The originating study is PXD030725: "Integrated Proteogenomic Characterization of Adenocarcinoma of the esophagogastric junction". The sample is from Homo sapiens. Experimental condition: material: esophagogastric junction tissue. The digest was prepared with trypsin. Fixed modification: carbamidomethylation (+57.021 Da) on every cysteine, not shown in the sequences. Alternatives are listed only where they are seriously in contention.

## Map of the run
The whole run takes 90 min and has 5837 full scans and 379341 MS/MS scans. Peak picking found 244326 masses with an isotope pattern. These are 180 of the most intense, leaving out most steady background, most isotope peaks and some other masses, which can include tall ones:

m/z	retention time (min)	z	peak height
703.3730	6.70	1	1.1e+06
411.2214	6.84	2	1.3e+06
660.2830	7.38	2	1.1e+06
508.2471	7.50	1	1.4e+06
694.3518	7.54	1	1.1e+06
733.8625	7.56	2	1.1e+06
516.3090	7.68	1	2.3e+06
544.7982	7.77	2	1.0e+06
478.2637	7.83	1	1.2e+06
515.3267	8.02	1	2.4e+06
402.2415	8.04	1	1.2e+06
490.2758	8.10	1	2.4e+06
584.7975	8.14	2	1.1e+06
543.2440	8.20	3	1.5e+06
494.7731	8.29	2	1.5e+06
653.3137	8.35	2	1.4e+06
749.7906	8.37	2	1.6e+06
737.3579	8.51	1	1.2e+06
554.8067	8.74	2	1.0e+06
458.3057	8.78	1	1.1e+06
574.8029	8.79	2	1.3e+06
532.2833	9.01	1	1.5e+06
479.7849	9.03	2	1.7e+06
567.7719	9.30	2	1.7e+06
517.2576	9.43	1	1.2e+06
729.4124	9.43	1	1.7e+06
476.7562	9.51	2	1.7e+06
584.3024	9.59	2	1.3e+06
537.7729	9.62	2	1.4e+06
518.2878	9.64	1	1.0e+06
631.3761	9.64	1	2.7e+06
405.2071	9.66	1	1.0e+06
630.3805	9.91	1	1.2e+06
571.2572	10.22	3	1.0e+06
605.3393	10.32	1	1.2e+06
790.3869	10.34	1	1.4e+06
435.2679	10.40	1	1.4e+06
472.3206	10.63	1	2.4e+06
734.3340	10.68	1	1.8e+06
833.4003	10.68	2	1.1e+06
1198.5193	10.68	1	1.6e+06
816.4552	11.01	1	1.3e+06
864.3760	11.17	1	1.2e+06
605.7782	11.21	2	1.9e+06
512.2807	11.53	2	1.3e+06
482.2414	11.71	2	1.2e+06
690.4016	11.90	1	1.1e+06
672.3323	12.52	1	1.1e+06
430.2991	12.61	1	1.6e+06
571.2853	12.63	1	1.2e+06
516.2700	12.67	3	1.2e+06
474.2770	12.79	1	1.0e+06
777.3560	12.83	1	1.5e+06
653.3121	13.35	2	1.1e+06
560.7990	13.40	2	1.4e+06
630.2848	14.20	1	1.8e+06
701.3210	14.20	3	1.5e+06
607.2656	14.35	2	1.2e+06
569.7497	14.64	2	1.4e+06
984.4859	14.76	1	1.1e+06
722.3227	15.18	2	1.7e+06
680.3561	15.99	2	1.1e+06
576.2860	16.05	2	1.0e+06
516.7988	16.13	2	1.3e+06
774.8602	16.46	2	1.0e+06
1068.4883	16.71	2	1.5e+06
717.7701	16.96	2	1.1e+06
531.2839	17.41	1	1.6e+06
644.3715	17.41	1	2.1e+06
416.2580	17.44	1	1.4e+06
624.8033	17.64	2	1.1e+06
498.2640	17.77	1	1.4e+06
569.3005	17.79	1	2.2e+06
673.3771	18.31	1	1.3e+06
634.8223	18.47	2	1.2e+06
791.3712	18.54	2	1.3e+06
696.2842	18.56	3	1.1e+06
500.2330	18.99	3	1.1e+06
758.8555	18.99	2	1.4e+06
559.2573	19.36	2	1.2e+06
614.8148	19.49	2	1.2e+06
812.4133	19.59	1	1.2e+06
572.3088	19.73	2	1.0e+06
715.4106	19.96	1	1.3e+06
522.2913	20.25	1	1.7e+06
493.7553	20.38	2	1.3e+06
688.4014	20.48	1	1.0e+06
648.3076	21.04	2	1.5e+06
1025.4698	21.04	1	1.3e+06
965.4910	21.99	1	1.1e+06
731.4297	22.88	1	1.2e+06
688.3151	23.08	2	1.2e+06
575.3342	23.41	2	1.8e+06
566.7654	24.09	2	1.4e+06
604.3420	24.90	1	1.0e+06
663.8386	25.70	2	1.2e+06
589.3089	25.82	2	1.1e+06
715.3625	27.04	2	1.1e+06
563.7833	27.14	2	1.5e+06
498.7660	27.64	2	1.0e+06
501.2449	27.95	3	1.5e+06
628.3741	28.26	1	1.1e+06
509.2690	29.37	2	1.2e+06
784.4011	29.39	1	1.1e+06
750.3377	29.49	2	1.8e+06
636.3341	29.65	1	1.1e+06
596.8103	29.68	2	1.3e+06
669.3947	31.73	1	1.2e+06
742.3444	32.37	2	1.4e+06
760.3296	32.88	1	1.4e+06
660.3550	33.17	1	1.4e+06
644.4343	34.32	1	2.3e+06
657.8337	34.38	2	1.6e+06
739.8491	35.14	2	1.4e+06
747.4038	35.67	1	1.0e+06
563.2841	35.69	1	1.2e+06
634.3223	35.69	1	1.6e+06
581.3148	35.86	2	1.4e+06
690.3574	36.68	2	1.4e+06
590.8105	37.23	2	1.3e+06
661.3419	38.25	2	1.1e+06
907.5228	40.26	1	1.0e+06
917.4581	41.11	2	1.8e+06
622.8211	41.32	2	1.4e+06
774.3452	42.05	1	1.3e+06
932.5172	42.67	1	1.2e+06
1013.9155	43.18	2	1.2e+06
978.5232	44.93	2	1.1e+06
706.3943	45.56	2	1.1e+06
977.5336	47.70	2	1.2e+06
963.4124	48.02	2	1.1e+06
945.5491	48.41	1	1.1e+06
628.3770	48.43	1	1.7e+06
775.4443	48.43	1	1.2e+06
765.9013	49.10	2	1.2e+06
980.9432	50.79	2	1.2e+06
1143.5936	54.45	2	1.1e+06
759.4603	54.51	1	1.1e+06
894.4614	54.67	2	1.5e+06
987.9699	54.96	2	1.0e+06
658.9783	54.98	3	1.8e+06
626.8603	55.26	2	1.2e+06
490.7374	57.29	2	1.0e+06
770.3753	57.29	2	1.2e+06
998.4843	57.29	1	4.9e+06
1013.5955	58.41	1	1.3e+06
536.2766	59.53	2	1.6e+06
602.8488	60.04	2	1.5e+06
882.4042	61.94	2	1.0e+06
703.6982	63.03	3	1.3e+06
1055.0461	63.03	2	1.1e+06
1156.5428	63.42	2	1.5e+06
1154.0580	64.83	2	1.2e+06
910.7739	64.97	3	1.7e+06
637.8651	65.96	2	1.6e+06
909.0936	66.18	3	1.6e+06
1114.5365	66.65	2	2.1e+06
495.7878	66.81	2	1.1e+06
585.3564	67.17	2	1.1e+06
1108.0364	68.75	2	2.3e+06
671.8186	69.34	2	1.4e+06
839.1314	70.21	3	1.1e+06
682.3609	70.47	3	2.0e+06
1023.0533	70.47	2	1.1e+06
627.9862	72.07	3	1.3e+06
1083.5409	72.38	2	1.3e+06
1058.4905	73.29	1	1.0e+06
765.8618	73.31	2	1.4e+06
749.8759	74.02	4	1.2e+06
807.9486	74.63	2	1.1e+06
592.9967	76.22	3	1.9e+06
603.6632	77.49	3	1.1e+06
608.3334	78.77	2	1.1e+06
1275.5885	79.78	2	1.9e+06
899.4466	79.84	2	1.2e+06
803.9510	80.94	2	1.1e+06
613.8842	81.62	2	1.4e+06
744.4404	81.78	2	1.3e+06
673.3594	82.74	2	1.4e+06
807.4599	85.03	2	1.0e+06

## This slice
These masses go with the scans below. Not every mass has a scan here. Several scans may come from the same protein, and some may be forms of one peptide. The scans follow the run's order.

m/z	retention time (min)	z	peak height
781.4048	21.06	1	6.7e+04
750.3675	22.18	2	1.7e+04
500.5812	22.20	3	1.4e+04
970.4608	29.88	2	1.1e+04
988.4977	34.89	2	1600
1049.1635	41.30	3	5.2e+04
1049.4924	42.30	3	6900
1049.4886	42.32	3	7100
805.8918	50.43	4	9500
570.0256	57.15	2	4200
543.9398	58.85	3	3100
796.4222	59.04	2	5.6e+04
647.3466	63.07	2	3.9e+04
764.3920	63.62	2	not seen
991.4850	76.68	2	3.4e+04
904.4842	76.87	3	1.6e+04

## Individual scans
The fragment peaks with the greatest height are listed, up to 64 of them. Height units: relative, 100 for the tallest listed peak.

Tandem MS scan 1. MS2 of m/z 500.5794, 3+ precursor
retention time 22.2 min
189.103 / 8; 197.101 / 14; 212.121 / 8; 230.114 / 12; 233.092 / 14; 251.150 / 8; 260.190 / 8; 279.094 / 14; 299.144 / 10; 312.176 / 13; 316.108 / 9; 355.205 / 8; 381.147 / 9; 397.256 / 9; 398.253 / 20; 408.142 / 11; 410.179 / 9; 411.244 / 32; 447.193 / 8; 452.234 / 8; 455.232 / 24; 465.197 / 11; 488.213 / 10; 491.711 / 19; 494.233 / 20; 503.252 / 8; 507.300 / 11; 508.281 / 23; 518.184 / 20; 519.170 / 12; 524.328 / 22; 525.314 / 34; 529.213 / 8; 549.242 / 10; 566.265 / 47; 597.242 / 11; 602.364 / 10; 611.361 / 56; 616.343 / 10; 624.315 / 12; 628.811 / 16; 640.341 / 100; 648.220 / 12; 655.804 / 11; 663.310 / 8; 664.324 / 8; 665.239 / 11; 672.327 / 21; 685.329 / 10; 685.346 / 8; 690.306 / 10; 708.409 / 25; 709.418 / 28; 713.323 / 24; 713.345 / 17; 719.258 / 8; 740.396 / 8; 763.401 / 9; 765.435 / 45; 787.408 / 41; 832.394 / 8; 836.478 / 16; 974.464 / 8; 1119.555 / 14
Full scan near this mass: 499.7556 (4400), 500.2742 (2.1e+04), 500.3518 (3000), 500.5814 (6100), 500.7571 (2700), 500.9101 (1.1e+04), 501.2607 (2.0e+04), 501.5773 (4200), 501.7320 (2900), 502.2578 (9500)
Assignment: GVSHGQFFDQHLK (prob. 99%)
Source protein: Alpha-1,3-mannosyl-glycoprotein 2-beta-N-acetylglucosaminyltransferase (MGAT1, P26572)
Annotated peaks:
640.341  y5
566.265  b6
787.408  y6
525.314  y4
508.281  y4-NH3
672.327  y11++
494.233  DQHL internal
628.811  y10++
1119.555  y9
507.300  y4-H2O
549.242  b6-NH3
397.256  y3
410.179  SHGQ internal
Looks chimeric with: QEYDEAGPSIVHR (3+), giving y2 312.176, y3 411.244, y4 524.328, y5 611.361, b5 665.239, y6 708.409, y7 765.435, y8 836.478

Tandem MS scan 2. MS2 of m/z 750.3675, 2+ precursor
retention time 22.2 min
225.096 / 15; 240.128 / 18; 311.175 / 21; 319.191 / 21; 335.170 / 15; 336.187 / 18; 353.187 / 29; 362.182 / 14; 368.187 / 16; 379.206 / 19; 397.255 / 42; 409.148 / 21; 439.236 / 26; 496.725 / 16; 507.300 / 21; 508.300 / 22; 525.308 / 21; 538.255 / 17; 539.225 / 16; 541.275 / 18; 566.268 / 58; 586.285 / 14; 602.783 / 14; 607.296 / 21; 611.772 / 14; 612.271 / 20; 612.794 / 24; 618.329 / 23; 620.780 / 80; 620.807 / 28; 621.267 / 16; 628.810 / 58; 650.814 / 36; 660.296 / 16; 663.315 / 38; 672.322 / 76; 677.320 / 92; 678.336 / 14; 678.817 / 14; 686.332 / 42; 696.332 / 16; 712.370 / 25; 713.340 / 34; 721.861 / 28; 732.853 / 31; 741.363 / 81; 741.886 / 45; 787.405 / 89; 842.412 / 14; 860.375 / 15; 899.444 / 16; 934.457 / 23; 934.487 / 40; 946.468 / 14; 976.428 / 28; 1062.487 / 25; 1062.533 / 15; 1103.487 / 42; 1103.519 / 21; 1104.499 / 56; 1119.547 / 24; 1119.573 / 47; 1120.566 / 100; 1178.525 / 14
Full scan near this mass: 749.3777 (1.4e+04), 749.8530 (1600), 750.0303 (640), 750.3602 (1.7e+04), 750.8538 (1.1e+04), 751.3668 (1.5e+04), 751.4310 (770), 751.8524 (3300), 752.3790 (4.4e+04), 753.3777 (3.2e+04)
Same neutral mass as scan 1, in a different charge state and at about the same time. Recurring here: that scan's b6, y3, y4, y6, y9, y10++ and y11++.
Assignment: GVSHGQFFDQHLK (prob. 99%)
Source protein: Alpha-1,3-mannosyl-glycoprotein 2-beta-N-acetylglucosaminyltransferase (MGAT1, P26572)
Annotated peaks:
677.320  b12++
787.405  y6
741.363  p-H2O++
620.780  b11++
672.322  y11++
566.268  b6
628.810  y10++
1104.499  b10 isotope
1103.487  b10
397.255  y3
934.487  y7
663.315  y11-H2O++
713.340  b7
721.861  y12++
1119.547  y9
507.300  y4-H2O
525.308  y4
612.271  b11-NH3++
379.206  QHL internal
1062.533  y8
225.096  SH internal
611.772  b11-H2O++

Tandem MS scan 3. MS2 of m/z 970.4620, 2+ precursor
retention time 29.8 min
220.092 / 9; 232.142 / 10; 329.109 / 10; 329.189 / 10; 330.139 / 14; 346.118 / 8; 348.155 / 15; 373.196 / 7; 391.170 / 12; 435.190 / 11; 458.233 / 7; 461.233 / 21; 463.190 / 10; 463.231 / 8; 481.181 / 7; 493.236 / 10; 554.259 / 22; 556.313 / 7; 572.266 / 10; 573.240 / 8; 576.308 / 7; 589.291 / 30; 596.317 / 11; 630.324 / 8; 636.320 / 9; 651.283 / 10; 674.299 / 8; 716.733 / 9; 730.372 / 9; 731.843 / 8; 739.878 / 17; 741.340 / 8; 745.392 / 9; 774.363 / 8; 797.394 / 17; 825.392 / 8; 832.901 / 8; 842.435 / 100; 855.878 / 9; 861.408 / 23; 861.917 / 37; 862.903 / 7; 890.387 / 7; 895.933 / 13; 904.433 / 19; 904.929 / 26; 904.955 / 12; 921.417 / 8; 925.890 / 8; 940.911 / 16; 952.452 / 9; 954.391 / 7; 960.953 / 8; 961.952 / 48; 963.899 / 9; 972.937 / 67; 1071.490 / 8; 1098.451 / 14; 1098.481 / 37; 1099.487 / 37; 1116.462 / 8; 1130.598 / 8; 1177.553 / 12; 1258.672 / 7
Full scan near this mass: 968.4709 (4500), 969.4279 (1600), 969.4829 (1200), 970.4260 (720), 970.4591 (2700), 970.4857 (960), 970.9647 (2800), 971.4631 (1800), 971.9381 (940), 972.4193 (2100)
Assignment: FEGEPATHTQPGVQLQSN (prob. 90%)
Source protein: Septin-6 (SEPTIN6, Q14141)
Annotated peaks:
842.435  y8
961.952  p-NH3++
1098.481  b10
1099.487  b10 isotope
589.291  y5
904.929  b17++ isotope
461.233  y4
904.433  b17++
348.155  y3
330.139  y3-H2O
895.933  b17-NH3++
572.266  y5-NH3
463.190  b4
730.372  y14-H2O++
220.092  y2
745.392  y7
731.843  b14-NH3++

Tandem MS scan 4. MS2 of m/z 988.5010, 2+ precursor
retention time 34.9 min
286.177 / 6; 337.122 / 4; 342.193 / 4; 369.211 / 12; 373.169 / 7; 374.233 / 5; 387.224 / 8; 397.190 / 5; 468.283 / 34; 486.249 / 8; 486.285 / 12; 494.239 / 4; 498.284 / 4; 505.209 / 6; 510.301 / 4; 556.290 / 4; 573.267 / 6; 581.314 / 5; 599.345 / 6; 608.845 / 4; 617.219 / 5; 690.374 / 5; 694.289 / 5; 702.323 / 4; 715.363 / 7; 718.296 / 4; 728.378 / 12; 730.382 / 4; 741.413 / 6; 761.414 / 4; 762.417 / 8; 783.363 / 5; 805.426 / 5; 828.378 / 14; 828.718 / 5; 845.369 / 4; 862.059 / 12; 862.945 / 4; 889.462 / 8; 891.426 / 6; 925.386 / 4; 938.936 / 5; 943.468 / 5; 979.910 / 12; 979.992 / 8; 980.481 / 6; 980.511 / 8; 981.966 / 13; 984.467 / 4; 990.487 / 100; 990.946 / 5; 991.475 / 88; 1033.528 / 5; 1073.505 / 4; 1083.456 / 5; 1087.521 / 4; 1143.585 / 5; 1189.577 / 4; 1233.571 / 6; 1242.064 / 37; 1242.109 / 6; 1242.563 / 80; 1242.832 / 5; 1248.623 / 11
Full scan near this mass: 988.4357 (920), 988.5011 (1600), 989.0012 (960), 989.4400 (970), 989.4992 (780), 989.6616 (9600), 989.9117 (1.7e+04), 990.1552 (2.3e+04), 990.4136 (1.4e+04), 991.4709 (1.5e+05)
Assignment: TAAELLQ(deam)SQGSQAGGSQTLK (prob. 80%) or something unlisted (prob. 20%)
Source protein: Septin-6 (SEPTIN6, Q14141), if the peptide is right
Annotated peaks:
728.378  b7
1248.623  y13
486.249  b5
889.462  y9
979.992  p-NH3++
373.169  b4
599.345  b6
943.468  b9
1033.528  y11
690.374  y7
1143.585  y12-H2O
761.414  y8
1087.521  b11

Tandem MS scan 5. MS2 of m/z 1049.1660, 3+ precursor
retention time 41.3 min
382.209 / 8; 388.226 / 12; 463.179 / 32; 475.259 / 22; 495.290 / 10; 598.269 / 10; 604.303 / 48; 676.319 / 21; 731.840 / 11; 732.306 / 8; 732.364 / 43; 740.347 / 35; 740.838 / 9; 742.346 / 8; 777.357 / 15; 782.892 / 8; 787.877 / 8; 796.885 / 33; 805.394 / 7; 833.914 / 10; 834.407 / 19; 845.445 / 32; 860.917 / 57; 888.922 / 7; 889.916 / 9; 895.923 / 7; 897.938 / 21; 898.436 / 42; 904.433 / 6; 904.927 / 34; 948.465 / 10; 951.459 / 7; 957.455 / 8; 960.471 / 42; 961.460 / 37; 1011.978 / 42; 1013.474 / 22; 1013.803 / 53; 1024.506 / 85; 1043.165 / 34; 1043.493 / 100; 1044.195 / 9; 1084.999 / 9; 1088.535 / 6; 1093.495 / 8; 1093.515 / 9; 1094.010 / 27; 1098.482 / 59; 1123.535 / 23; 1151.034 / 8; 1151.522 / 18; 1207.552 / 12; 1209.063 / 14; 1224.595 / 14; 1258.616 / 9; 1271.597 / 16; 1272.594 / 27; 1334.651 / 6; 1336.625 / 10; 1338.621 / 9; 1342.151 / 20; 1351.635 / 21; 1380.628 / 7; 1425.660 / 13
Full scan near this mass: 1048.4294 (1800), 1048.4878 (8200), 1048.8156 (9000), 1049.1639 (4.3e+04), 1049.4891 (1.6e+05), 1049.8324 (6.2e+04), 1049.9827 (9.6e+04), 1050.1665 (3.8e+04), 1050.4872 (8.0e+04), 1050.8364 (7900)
Relative to scan 3, the neutral mass is about 1205.57 Da heavier. Shared peaks include scan 3's b4, b10 and b17++. Moved by the same mass: that scan's y2 to 1425.660 (y12 here).
Assignment: FEGEPATHTQPGVQLQSNTYDLQESNVR (prob. 99%)
Source protein: Septin-6 (SEPTIN6, Q14141)
Annotated peaks:
1043.493  p-NH3+++
1024.506  y18++
1098.482  b10
860.917  b16++
604.303  y5
732.364  y6
960.471  y8
898.436  y15++ isotope
1011.978  b19++
961.460  b18++
740.347  b14++
1043.165  p-H2O+++
796.885  b15++
845.445  y7
463.179  b4
1123.535  y9
475.259  y4
897.938  y15++
1351.635  b13
676.319  b13++
1342.151  y24++
1271.597  b23++
777.357  y13++
1224.595  y10
1425.660  y12
388.226  y3
1207.552  b22++
731.840  b14-NH3++
598.269  b11++
495.290  PGVQL internal
833.914  y14++
1093.515  b20++
1084.999  b20-NH3++
1338.621  y11
1151.034  b21++
382.209  QPGV internal
732.306  b7
787.877  b15-H2O++
888.922  y15-H2O++
895.923  b17-NH3++
904.433  b17++
1088.535  y19++

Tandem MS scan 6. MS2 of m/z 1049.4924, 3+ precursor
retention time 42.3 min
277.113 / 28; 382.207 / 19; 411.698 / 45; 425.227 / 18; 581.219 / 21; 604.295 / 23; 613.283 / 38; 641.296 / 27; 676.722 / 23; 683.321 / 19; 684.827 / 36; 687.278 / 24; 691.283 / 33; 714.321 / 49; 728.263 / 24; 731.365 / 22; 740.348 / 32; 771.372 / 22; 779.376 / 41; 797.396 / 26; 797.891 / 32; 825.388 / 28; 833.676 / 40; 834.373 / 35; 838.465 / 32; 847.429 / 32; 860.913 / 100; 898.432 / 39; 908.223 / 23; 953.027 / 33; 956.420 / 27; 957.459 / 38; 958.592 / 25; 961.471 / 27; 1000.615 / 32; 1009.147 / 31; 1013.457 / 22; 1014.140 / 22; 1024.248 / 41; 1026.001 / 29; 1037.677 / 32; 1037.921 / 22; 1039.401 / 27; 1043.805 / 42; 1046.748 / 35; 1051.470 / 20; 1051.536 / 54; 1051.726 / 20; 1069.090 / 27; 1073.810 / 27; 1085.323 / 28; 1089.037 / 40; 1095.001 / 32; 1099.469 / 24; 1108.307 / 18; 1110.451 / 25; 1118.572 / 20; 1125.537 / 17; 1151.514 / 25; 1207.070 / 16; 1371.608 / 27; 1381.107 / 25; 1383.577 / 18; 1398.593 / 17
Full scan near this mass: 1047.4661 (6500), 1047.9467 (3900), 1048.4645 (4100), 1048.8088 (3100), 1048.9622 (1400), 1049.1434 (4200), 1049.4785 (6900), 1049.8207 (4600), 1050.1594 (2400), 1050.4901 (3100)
Assignment: unidentified

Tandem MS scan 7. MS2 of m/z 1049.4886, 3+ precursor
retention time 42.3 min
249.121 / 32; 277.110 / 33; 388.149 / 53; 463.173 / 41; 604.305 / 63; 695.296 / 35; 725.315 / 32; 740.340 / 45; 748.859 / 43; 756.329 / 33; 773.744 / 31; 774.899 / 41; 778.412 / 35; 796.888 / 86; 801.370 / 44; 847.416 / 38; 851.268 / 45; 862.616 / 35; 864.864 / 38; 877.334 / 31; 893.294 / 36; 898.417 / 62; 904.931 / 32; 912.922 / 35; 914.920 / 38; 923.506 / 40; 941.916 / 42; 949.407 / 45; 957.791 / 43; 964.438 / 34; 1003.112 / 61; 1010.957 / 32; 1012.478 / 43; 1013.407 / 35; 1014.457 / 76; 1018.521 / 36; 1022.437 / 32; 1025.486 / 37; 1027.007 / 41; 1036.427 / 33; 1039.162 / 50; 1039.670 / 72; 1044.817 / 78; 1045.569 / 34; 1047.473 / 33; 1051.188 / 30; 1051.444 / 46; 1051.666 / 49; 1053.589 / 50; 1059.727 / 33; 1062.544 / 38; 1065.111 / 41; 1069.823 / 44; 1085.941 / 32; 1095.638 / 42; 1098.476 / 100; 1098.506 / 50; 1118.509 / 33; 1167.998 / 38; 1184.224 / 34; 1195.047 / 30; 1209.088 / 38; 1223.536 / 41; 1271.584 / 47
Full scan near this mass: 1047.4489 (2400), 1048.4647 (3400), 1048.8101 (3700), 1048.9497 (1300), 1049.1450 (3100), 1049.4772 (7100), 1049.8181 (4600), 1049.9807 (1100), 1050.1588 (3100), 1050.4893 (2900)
Assignment: unknown

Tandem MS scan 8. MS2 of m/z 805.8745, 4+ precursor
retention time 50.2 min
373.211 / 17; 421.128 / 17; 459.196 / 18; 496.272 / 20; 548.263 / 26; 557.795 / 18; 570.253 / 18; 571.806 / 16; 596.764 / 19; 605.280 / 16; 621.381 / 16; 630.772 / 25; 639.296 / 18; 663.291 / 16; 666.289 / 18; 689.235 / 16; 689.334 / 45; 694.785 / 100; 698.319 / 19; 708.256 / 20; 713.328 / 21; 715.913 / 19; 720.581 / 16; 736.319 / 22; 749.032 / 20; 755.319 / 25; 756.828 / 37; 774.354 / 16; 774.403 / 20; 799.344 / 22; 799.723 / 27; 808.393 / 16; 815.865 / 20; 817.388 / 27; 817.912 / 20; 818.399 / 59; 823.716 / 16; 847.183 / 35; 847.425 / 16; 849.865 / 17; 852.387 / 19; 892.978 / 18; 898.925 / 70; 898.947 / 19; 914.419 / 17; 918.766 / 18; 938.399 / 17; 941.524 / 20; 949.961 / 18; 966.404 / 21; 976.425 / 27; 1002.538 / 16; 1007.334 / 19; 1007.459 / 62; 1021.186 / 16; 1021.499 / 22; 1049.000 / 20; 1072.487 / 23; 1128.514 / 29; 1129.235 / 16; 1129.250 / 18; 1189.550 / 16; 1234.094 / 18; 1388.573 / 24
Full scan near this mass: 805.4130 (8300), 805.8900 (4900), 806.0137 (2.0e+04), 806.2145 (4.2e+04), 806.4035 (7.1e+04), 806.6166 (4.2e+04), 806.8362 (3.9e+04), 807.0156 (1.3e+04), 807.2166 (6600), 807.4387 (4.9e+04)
Assignment: FISEYDPNLEDTYSSEETVDHQPVHLR (prob. 60%) or something unlisted (prob. 40%)
Source protein: Ras-like protein family member 12 (RASL12, Q9NYN1), if the peptide is right
Annotated peaks:
898.925  y15++
817.388  y14++
755.319  b6
966.404  b8
852.387  b7
621.381  y5
808.393  y14-H2O++

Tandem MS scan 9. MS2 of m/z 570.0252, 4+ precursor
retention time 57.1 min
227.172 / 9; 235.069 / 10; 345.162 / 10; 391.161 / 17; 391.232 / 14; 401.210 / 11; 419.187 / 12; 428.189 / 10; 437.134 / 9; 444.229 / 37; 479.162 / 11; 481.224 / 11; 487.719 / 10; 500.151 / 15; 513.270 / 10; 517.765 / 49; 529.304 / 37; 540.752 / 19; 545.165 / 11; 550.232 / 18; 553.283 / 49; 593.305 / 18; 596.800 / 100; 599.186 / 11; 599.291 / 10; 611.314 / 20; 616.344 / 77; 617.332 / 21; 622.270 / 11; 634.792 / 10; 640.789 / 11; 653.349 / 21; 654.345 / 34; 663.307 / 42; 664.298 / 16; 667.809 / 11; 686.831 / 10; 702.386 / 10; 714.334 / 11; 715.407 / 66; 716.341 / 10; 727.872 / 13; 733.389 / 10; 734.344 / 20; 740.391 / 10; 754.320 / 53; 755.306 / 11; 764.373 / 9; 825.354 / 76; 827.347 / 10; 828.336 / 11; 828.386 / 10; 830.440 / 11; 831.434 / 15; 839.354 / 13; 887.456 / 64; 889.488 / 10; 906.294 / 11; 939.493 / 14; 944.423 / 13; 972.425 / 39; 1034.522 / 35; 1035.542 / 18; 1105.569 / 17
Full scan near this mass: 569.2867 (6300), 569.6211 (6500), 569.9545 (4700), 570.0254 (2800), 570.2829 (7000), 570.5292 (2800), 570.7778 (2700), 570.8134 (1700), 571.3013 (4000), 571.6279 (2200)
Assignment: unidentified

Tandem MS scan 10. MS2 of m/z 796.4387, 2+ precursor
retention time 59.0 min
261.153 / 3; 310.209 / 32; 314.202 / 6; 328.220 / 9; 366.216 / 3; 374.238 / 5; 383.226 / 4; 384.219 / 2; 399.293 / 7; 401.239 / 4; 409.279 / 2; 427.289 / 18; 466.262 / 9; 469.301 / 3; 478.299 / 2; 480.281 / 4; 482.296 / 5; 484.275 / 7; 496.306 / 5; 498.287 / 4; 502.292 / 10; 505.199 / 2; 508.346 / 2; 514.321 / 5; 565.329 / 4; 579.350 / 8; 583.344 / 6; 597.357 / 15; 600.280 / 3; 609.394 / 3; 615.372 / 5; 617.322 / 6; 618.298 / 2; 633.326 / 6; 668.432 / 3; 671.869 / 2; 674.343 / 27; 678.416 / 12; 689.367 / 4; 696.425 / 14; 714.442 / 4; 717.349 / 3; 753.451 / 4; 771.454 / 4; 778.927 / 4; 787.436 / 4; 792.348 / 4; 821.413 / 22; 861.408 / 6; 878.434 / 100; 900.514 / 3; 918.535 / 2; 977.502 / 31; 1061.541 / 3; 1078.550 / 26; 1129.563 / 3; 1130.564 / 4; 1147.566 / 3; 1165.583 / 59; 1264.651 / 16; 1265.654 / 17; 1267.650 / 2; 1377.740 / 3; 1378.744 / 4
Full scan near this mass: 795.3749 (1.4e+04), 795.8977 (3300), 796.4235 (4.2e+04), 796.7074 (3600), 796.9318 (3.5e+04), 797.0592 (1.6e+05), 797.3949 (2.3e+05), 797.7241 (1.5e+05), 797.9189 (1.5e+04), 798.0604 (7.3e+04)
Assignment: LTIVSTVGFGDQINK (prob. 99%)
Source protein: Septin-6 (SEPTIN6, Q14141)
Annotated peaks:
878.434  y8
1165.583  y11
310.209  b3-H2O
977.502  y9
674.343  y6
1078.550  y10
821.413  y7
427.289  b4
1265.654  y12 isotope
1264.651  y12
597.357  b6-H2O
696.425  b7-H2O
502.292  y4
328.220  b3
399.293  a4
861.408  y8-NH3
617.322  y5
514.321  b5
374.238  y3
496.306  b5-H2O
615.372  b6
714.442  b7
771.454  b8
689.367  y13++
1378.744  y13 isotope
787.436  p-H2O++
401.239  TIVS internal
753.451  b8-H2O
1147.566  y11-H2O
261.153  y2
1377.740  y13
900.514  b9-H2O
409.279  b4-H2O
918.535  b9

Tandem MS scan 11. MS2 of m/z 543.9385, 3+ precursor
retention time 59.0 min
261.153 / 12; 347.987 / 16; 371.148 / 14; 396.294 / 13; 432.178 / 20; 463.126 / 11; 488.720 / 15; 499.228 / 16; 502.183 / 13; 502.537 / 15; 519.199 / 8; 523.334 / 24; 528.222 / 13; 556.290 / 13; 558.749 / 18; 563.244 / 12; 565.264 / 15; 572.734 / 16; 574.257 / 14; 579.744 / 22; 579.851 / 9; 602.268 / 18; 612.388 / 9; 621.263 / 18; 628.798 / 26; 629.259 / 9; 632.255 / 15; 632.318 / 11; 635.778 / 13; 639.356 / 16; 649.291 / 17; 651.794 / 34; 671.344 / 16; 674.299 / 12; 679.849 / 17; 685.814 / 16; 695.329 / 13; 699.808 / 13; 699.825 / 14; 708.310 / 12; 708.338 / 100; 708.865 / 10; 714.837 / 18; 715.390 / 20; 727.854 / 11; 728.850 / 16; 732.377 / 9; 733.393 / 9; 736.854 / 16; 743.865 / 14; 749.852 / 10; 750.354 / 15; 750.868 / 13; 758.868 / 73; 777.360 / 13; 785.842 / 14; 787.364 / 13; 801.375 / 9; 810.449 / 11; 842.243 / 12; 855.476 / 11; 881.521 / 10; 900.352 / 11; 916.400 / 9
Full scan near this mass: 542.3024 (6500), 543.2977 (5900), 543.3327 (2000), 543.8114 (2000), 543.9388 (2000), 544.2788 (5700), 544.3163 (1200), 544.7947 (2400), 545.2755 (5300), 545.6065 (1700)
Assignment: LTIVSTVGFGDQINK with a calcium ion in place of two protons (+37.947 Da) (unlocalised) (prob. 90%)
Source protein: Septin-6 (SEPTIN6, Q14141)
Annotated peaks:
708.338  y13++
758.868  y14++
651.794  y12++
602.268  y11++
558.749  y10++
499.228  y9-H2O++
750.354  y14-NH3++
699.825  y13-NH3++
261.153  y2
749.852  y14-H2O++
916.400  y8

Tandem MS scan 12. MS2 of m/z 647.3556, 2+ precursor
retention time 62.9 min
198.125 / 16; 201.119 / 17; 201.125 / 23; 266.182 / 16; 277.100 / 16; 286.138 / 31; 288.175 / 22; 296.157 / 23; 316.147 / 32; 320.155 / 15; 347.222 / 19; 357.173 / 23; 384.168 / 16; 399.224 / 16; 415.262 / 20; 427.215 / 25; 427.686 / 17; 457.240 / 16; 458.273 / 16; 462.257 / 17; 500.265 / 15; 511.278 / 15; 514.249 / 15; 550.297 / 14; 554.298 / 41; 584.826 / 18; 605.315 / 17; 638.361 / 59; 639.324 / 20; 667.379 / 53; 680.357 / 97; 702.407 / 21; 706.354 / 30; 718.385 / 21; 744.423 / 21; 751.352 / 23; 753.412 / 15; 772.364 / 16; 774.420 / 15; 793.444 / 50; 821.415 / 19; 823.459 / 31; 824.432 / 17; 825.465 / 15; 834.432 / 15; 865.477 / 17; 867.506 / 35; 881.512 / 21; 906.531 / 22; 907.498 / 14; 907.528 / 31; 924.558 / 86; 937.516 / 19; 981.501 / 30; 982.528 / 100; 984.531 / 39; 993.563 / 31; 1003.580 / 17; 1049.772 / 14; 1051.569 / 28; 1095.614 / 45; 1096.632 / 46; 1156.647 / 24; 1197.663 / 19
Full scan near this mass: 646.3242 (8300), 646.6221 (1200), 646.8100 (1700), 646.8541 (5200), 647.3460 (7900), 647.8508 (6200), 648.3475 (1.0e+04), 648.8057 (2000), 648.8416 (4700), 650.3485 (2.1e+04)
Assignment: PTIDSIIEHLR (prob. 99%)
Source protein: Heat shock 70 kDa protein 12A (HSPA12A, O43301)
Annotated peaks:
982.528  y8
638.361  p-H2O++
667.379  y5
1095.614  y9
554.298  y4
867.506  y7
316.147  IDS internal
427.215  b4
399.224  a4
514.249  b5

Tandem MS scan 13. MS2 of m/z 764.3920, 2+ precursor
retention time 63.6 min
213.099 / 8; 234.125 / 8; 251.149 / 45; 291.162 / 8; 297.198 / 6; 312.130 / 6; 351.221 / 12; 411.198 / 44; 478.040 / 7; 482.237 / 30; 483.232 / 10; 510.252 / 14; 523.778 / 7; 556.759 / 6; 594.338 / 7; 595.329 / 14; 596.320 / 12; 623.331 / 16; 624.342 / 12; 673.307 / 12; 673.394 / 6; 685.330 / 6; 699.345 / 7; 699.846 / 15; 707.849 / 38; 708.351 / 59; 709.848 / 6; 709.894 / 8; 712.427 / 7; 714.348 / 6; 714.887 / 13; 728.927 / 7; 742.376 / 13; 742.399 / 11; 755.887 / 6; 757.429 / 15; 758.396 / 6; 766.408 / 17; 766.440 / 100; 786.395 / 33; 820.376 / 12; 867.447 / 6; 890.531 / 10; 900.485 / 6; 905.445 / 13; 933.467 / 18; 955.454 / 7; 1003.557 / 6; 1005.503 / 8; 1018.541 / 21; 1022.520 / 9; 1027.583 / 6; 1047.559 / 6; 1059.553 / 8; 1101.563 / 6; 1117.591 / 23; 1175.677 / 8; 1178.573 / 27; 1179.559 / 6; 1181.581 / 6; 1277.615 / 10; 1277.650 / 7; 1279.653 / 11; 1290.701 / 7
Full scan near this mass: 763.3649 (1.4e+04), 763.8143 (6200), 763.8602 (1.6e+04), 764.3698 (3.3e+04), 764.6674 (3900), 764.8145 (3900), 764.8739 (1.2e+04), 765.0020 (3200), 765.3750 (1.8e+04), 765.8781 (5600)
Assignment: IHVCLYFIAPTGH (prob. 99%)
Source protein: Septin-6 (SEPTIN6, Q14141)
Annotated peaks:
708.351  y12++ isotope
251.149  b2
411.198  y4
707.849  y12++
786.395  b6
482.237  y5
1178.573  y10
1117.591  b9
1018.541  y9
933.467  b7
623.331  b5
595.329  y6
510.252  b4
905.445  y8
742.399  y7
213.099  y2
1277.650  y11
523.778  b8++
755.887  p-NH3++

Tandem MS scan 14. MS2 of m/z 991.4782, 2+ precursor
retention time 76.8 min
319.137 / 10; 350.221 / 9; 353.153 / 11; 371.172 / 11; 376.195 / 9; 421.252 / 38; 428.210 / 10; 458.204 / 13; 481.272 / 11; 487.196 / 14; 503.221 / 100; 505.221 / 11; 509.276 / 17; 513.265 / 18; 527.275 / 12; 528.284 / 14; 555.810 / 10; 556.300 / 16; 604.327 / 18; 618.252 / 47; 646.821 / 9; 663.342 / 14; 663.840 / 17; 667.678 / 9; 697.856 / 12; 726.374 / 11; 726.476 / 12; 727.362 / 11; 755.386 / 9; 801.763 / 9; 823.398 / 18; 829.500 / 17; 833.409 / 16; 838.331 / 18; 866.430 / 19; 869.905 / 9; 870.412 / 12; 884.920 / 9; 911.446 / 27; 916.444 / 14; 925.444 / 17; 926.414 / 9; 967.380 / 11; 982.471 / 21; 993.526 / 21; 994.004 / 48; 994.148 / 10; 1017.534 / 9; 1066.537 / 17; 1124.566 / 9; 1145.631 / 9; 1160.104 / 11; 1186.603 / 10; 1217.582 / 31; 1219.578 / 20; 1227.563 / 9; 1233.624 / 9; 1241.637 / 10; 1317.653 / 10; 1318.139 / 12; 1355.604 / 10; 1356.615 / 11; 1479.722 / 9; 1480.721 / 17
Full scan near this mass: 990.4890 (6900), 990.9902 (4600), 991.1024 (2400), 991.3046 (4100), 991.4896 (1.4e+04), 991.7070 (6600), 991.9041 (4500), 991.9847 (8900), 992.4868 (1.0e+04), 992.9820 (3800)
Assignment: VHLAPPLTWEGYDPSWN (prob. 99%)
Source protein: Alpha-1,3-mannosyl-glycoprotein 2-beta-N-acetylglucosaminyltransferase (MGAT1, P26572)
Annotated peaks:
503.221  y4
618.252  y5
421.252  b4
982.471  p-H2O++
823.398  b15-H2O++
838.331  y7
829.500  b8
925.444  b16++
916.444  b16-H2O++
371.172  PSW internal
967.380  y8
319.137  y2
1479.722  b13
350.221  b3

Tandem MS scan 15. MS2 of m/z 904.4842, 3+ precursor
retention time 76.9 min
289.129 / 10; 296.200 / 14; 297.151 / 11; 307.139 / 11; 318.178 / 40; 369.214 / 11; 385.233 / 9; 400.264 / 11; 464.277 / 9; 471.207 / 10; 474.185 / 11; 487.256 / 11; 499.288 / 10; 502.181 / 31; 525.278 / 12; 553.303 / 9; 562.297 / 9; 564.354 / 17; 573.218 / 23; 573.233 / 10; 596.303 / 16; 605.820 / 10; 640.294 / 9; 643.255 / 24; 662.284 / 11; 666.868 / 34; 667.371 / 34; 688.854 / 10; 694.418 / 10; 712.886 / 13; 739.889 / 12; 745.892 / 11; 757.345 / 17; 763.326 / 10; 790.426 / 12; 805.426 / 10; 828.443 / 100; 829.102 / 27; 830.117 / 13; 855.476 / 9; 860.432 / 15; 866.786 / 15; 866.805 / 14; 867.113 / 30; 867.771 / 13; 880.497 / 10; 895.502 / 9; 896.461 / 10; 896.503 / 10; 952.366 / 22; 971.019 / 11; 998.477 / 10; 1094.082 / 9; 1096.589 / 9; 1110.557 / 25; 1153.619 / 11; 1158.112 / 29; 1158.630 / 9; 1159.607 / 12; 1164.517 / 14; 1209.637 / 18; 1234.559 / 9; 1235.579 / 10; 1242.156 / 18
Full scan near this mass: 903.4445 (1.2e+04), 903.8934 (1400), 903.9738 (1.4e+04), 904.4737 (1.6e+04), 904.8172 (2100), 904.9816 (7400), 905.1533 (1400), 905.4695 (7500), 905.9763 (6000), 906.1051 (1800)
Assignment: LDPAGAAETFHVGLPGALGGHDGLGLLR (prob. 60%) or something unlisted (prob. 40%)
Source protein: Tyrosine-protein kinase JAK3 (JAK3, P52333), if the peptide is right
Annotated peaks:
828.443  y26+++
667.371  y14++ isotope
666.868  y14++
1158.112  y24++
1242.156  y26++
596.303  b7
866.786  y27+++
880.497  y8
1094.082  y22++

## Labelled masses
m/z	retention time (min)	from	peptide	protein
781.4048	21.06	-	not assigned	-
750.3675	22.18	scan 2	GVSHGQFFDQHLK	MGAT1
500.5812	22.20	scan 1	GVSHGQFFDQHLK	MGAT1
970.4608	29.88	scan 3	FEGEPATHTQPGVQLQSN	SEPTIN6
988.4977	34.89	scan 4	TAAELLQ(deam)SQGSQAGGSQTLK (uncertain)	SEPTIN6, if the peptide is right
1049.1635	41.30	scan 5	FEGEPATHTQPGVQLQSNTYDLQESNVR	SEPTIN6
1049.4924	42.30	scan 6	not assigned	-
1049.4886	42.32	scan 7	not assigned	-
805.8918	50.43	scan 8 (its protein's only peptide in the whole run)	FISEYDPNLEDTYSSEETVDHQPVHLR (uncertain)	RASL12, if the peptide is right (rests on one peptide)
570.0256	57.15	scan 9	not assigned	-
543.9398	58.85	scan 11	LTIVSTVGFGDQINK, carrying a calcium ion in place of two protons (+37.947 Da) at an undetermined site	SEPTIN6
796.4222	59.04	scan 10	LTIVSTVGFGDQINK	SEPTIN6
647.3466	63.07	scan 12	PTIDSIIEHLR	HSPA12A
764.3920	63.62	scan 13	IHVCLYFIAPTGH	SEPTIN6
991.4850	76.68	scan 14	VHLAPPLTWEGYDPSWN	MGAT1
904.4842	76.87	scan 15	LDPAGAAETFHVGLPGALGGHDGLGLLR (uncertain)	JAK3, if the peptide is right

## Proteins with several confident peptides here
- Scans 1, 2 and 14: 2 peptides of Alpha-1,3-mannosyl-glycoprotein 2-beta-N-acetylglucosaminyltransferase (MGAT1, P26572). These scans cover residues 318-330 and 429-445 of its 445 residues.
- Scans 3, 5, 10, 11 and 13: 4 peptides of Septin-6 (SEPTIN6, Q14141). These scans cover residues 67-94, 97-111 and 148-160 of its 434 residues. Scan 4 may belong here too.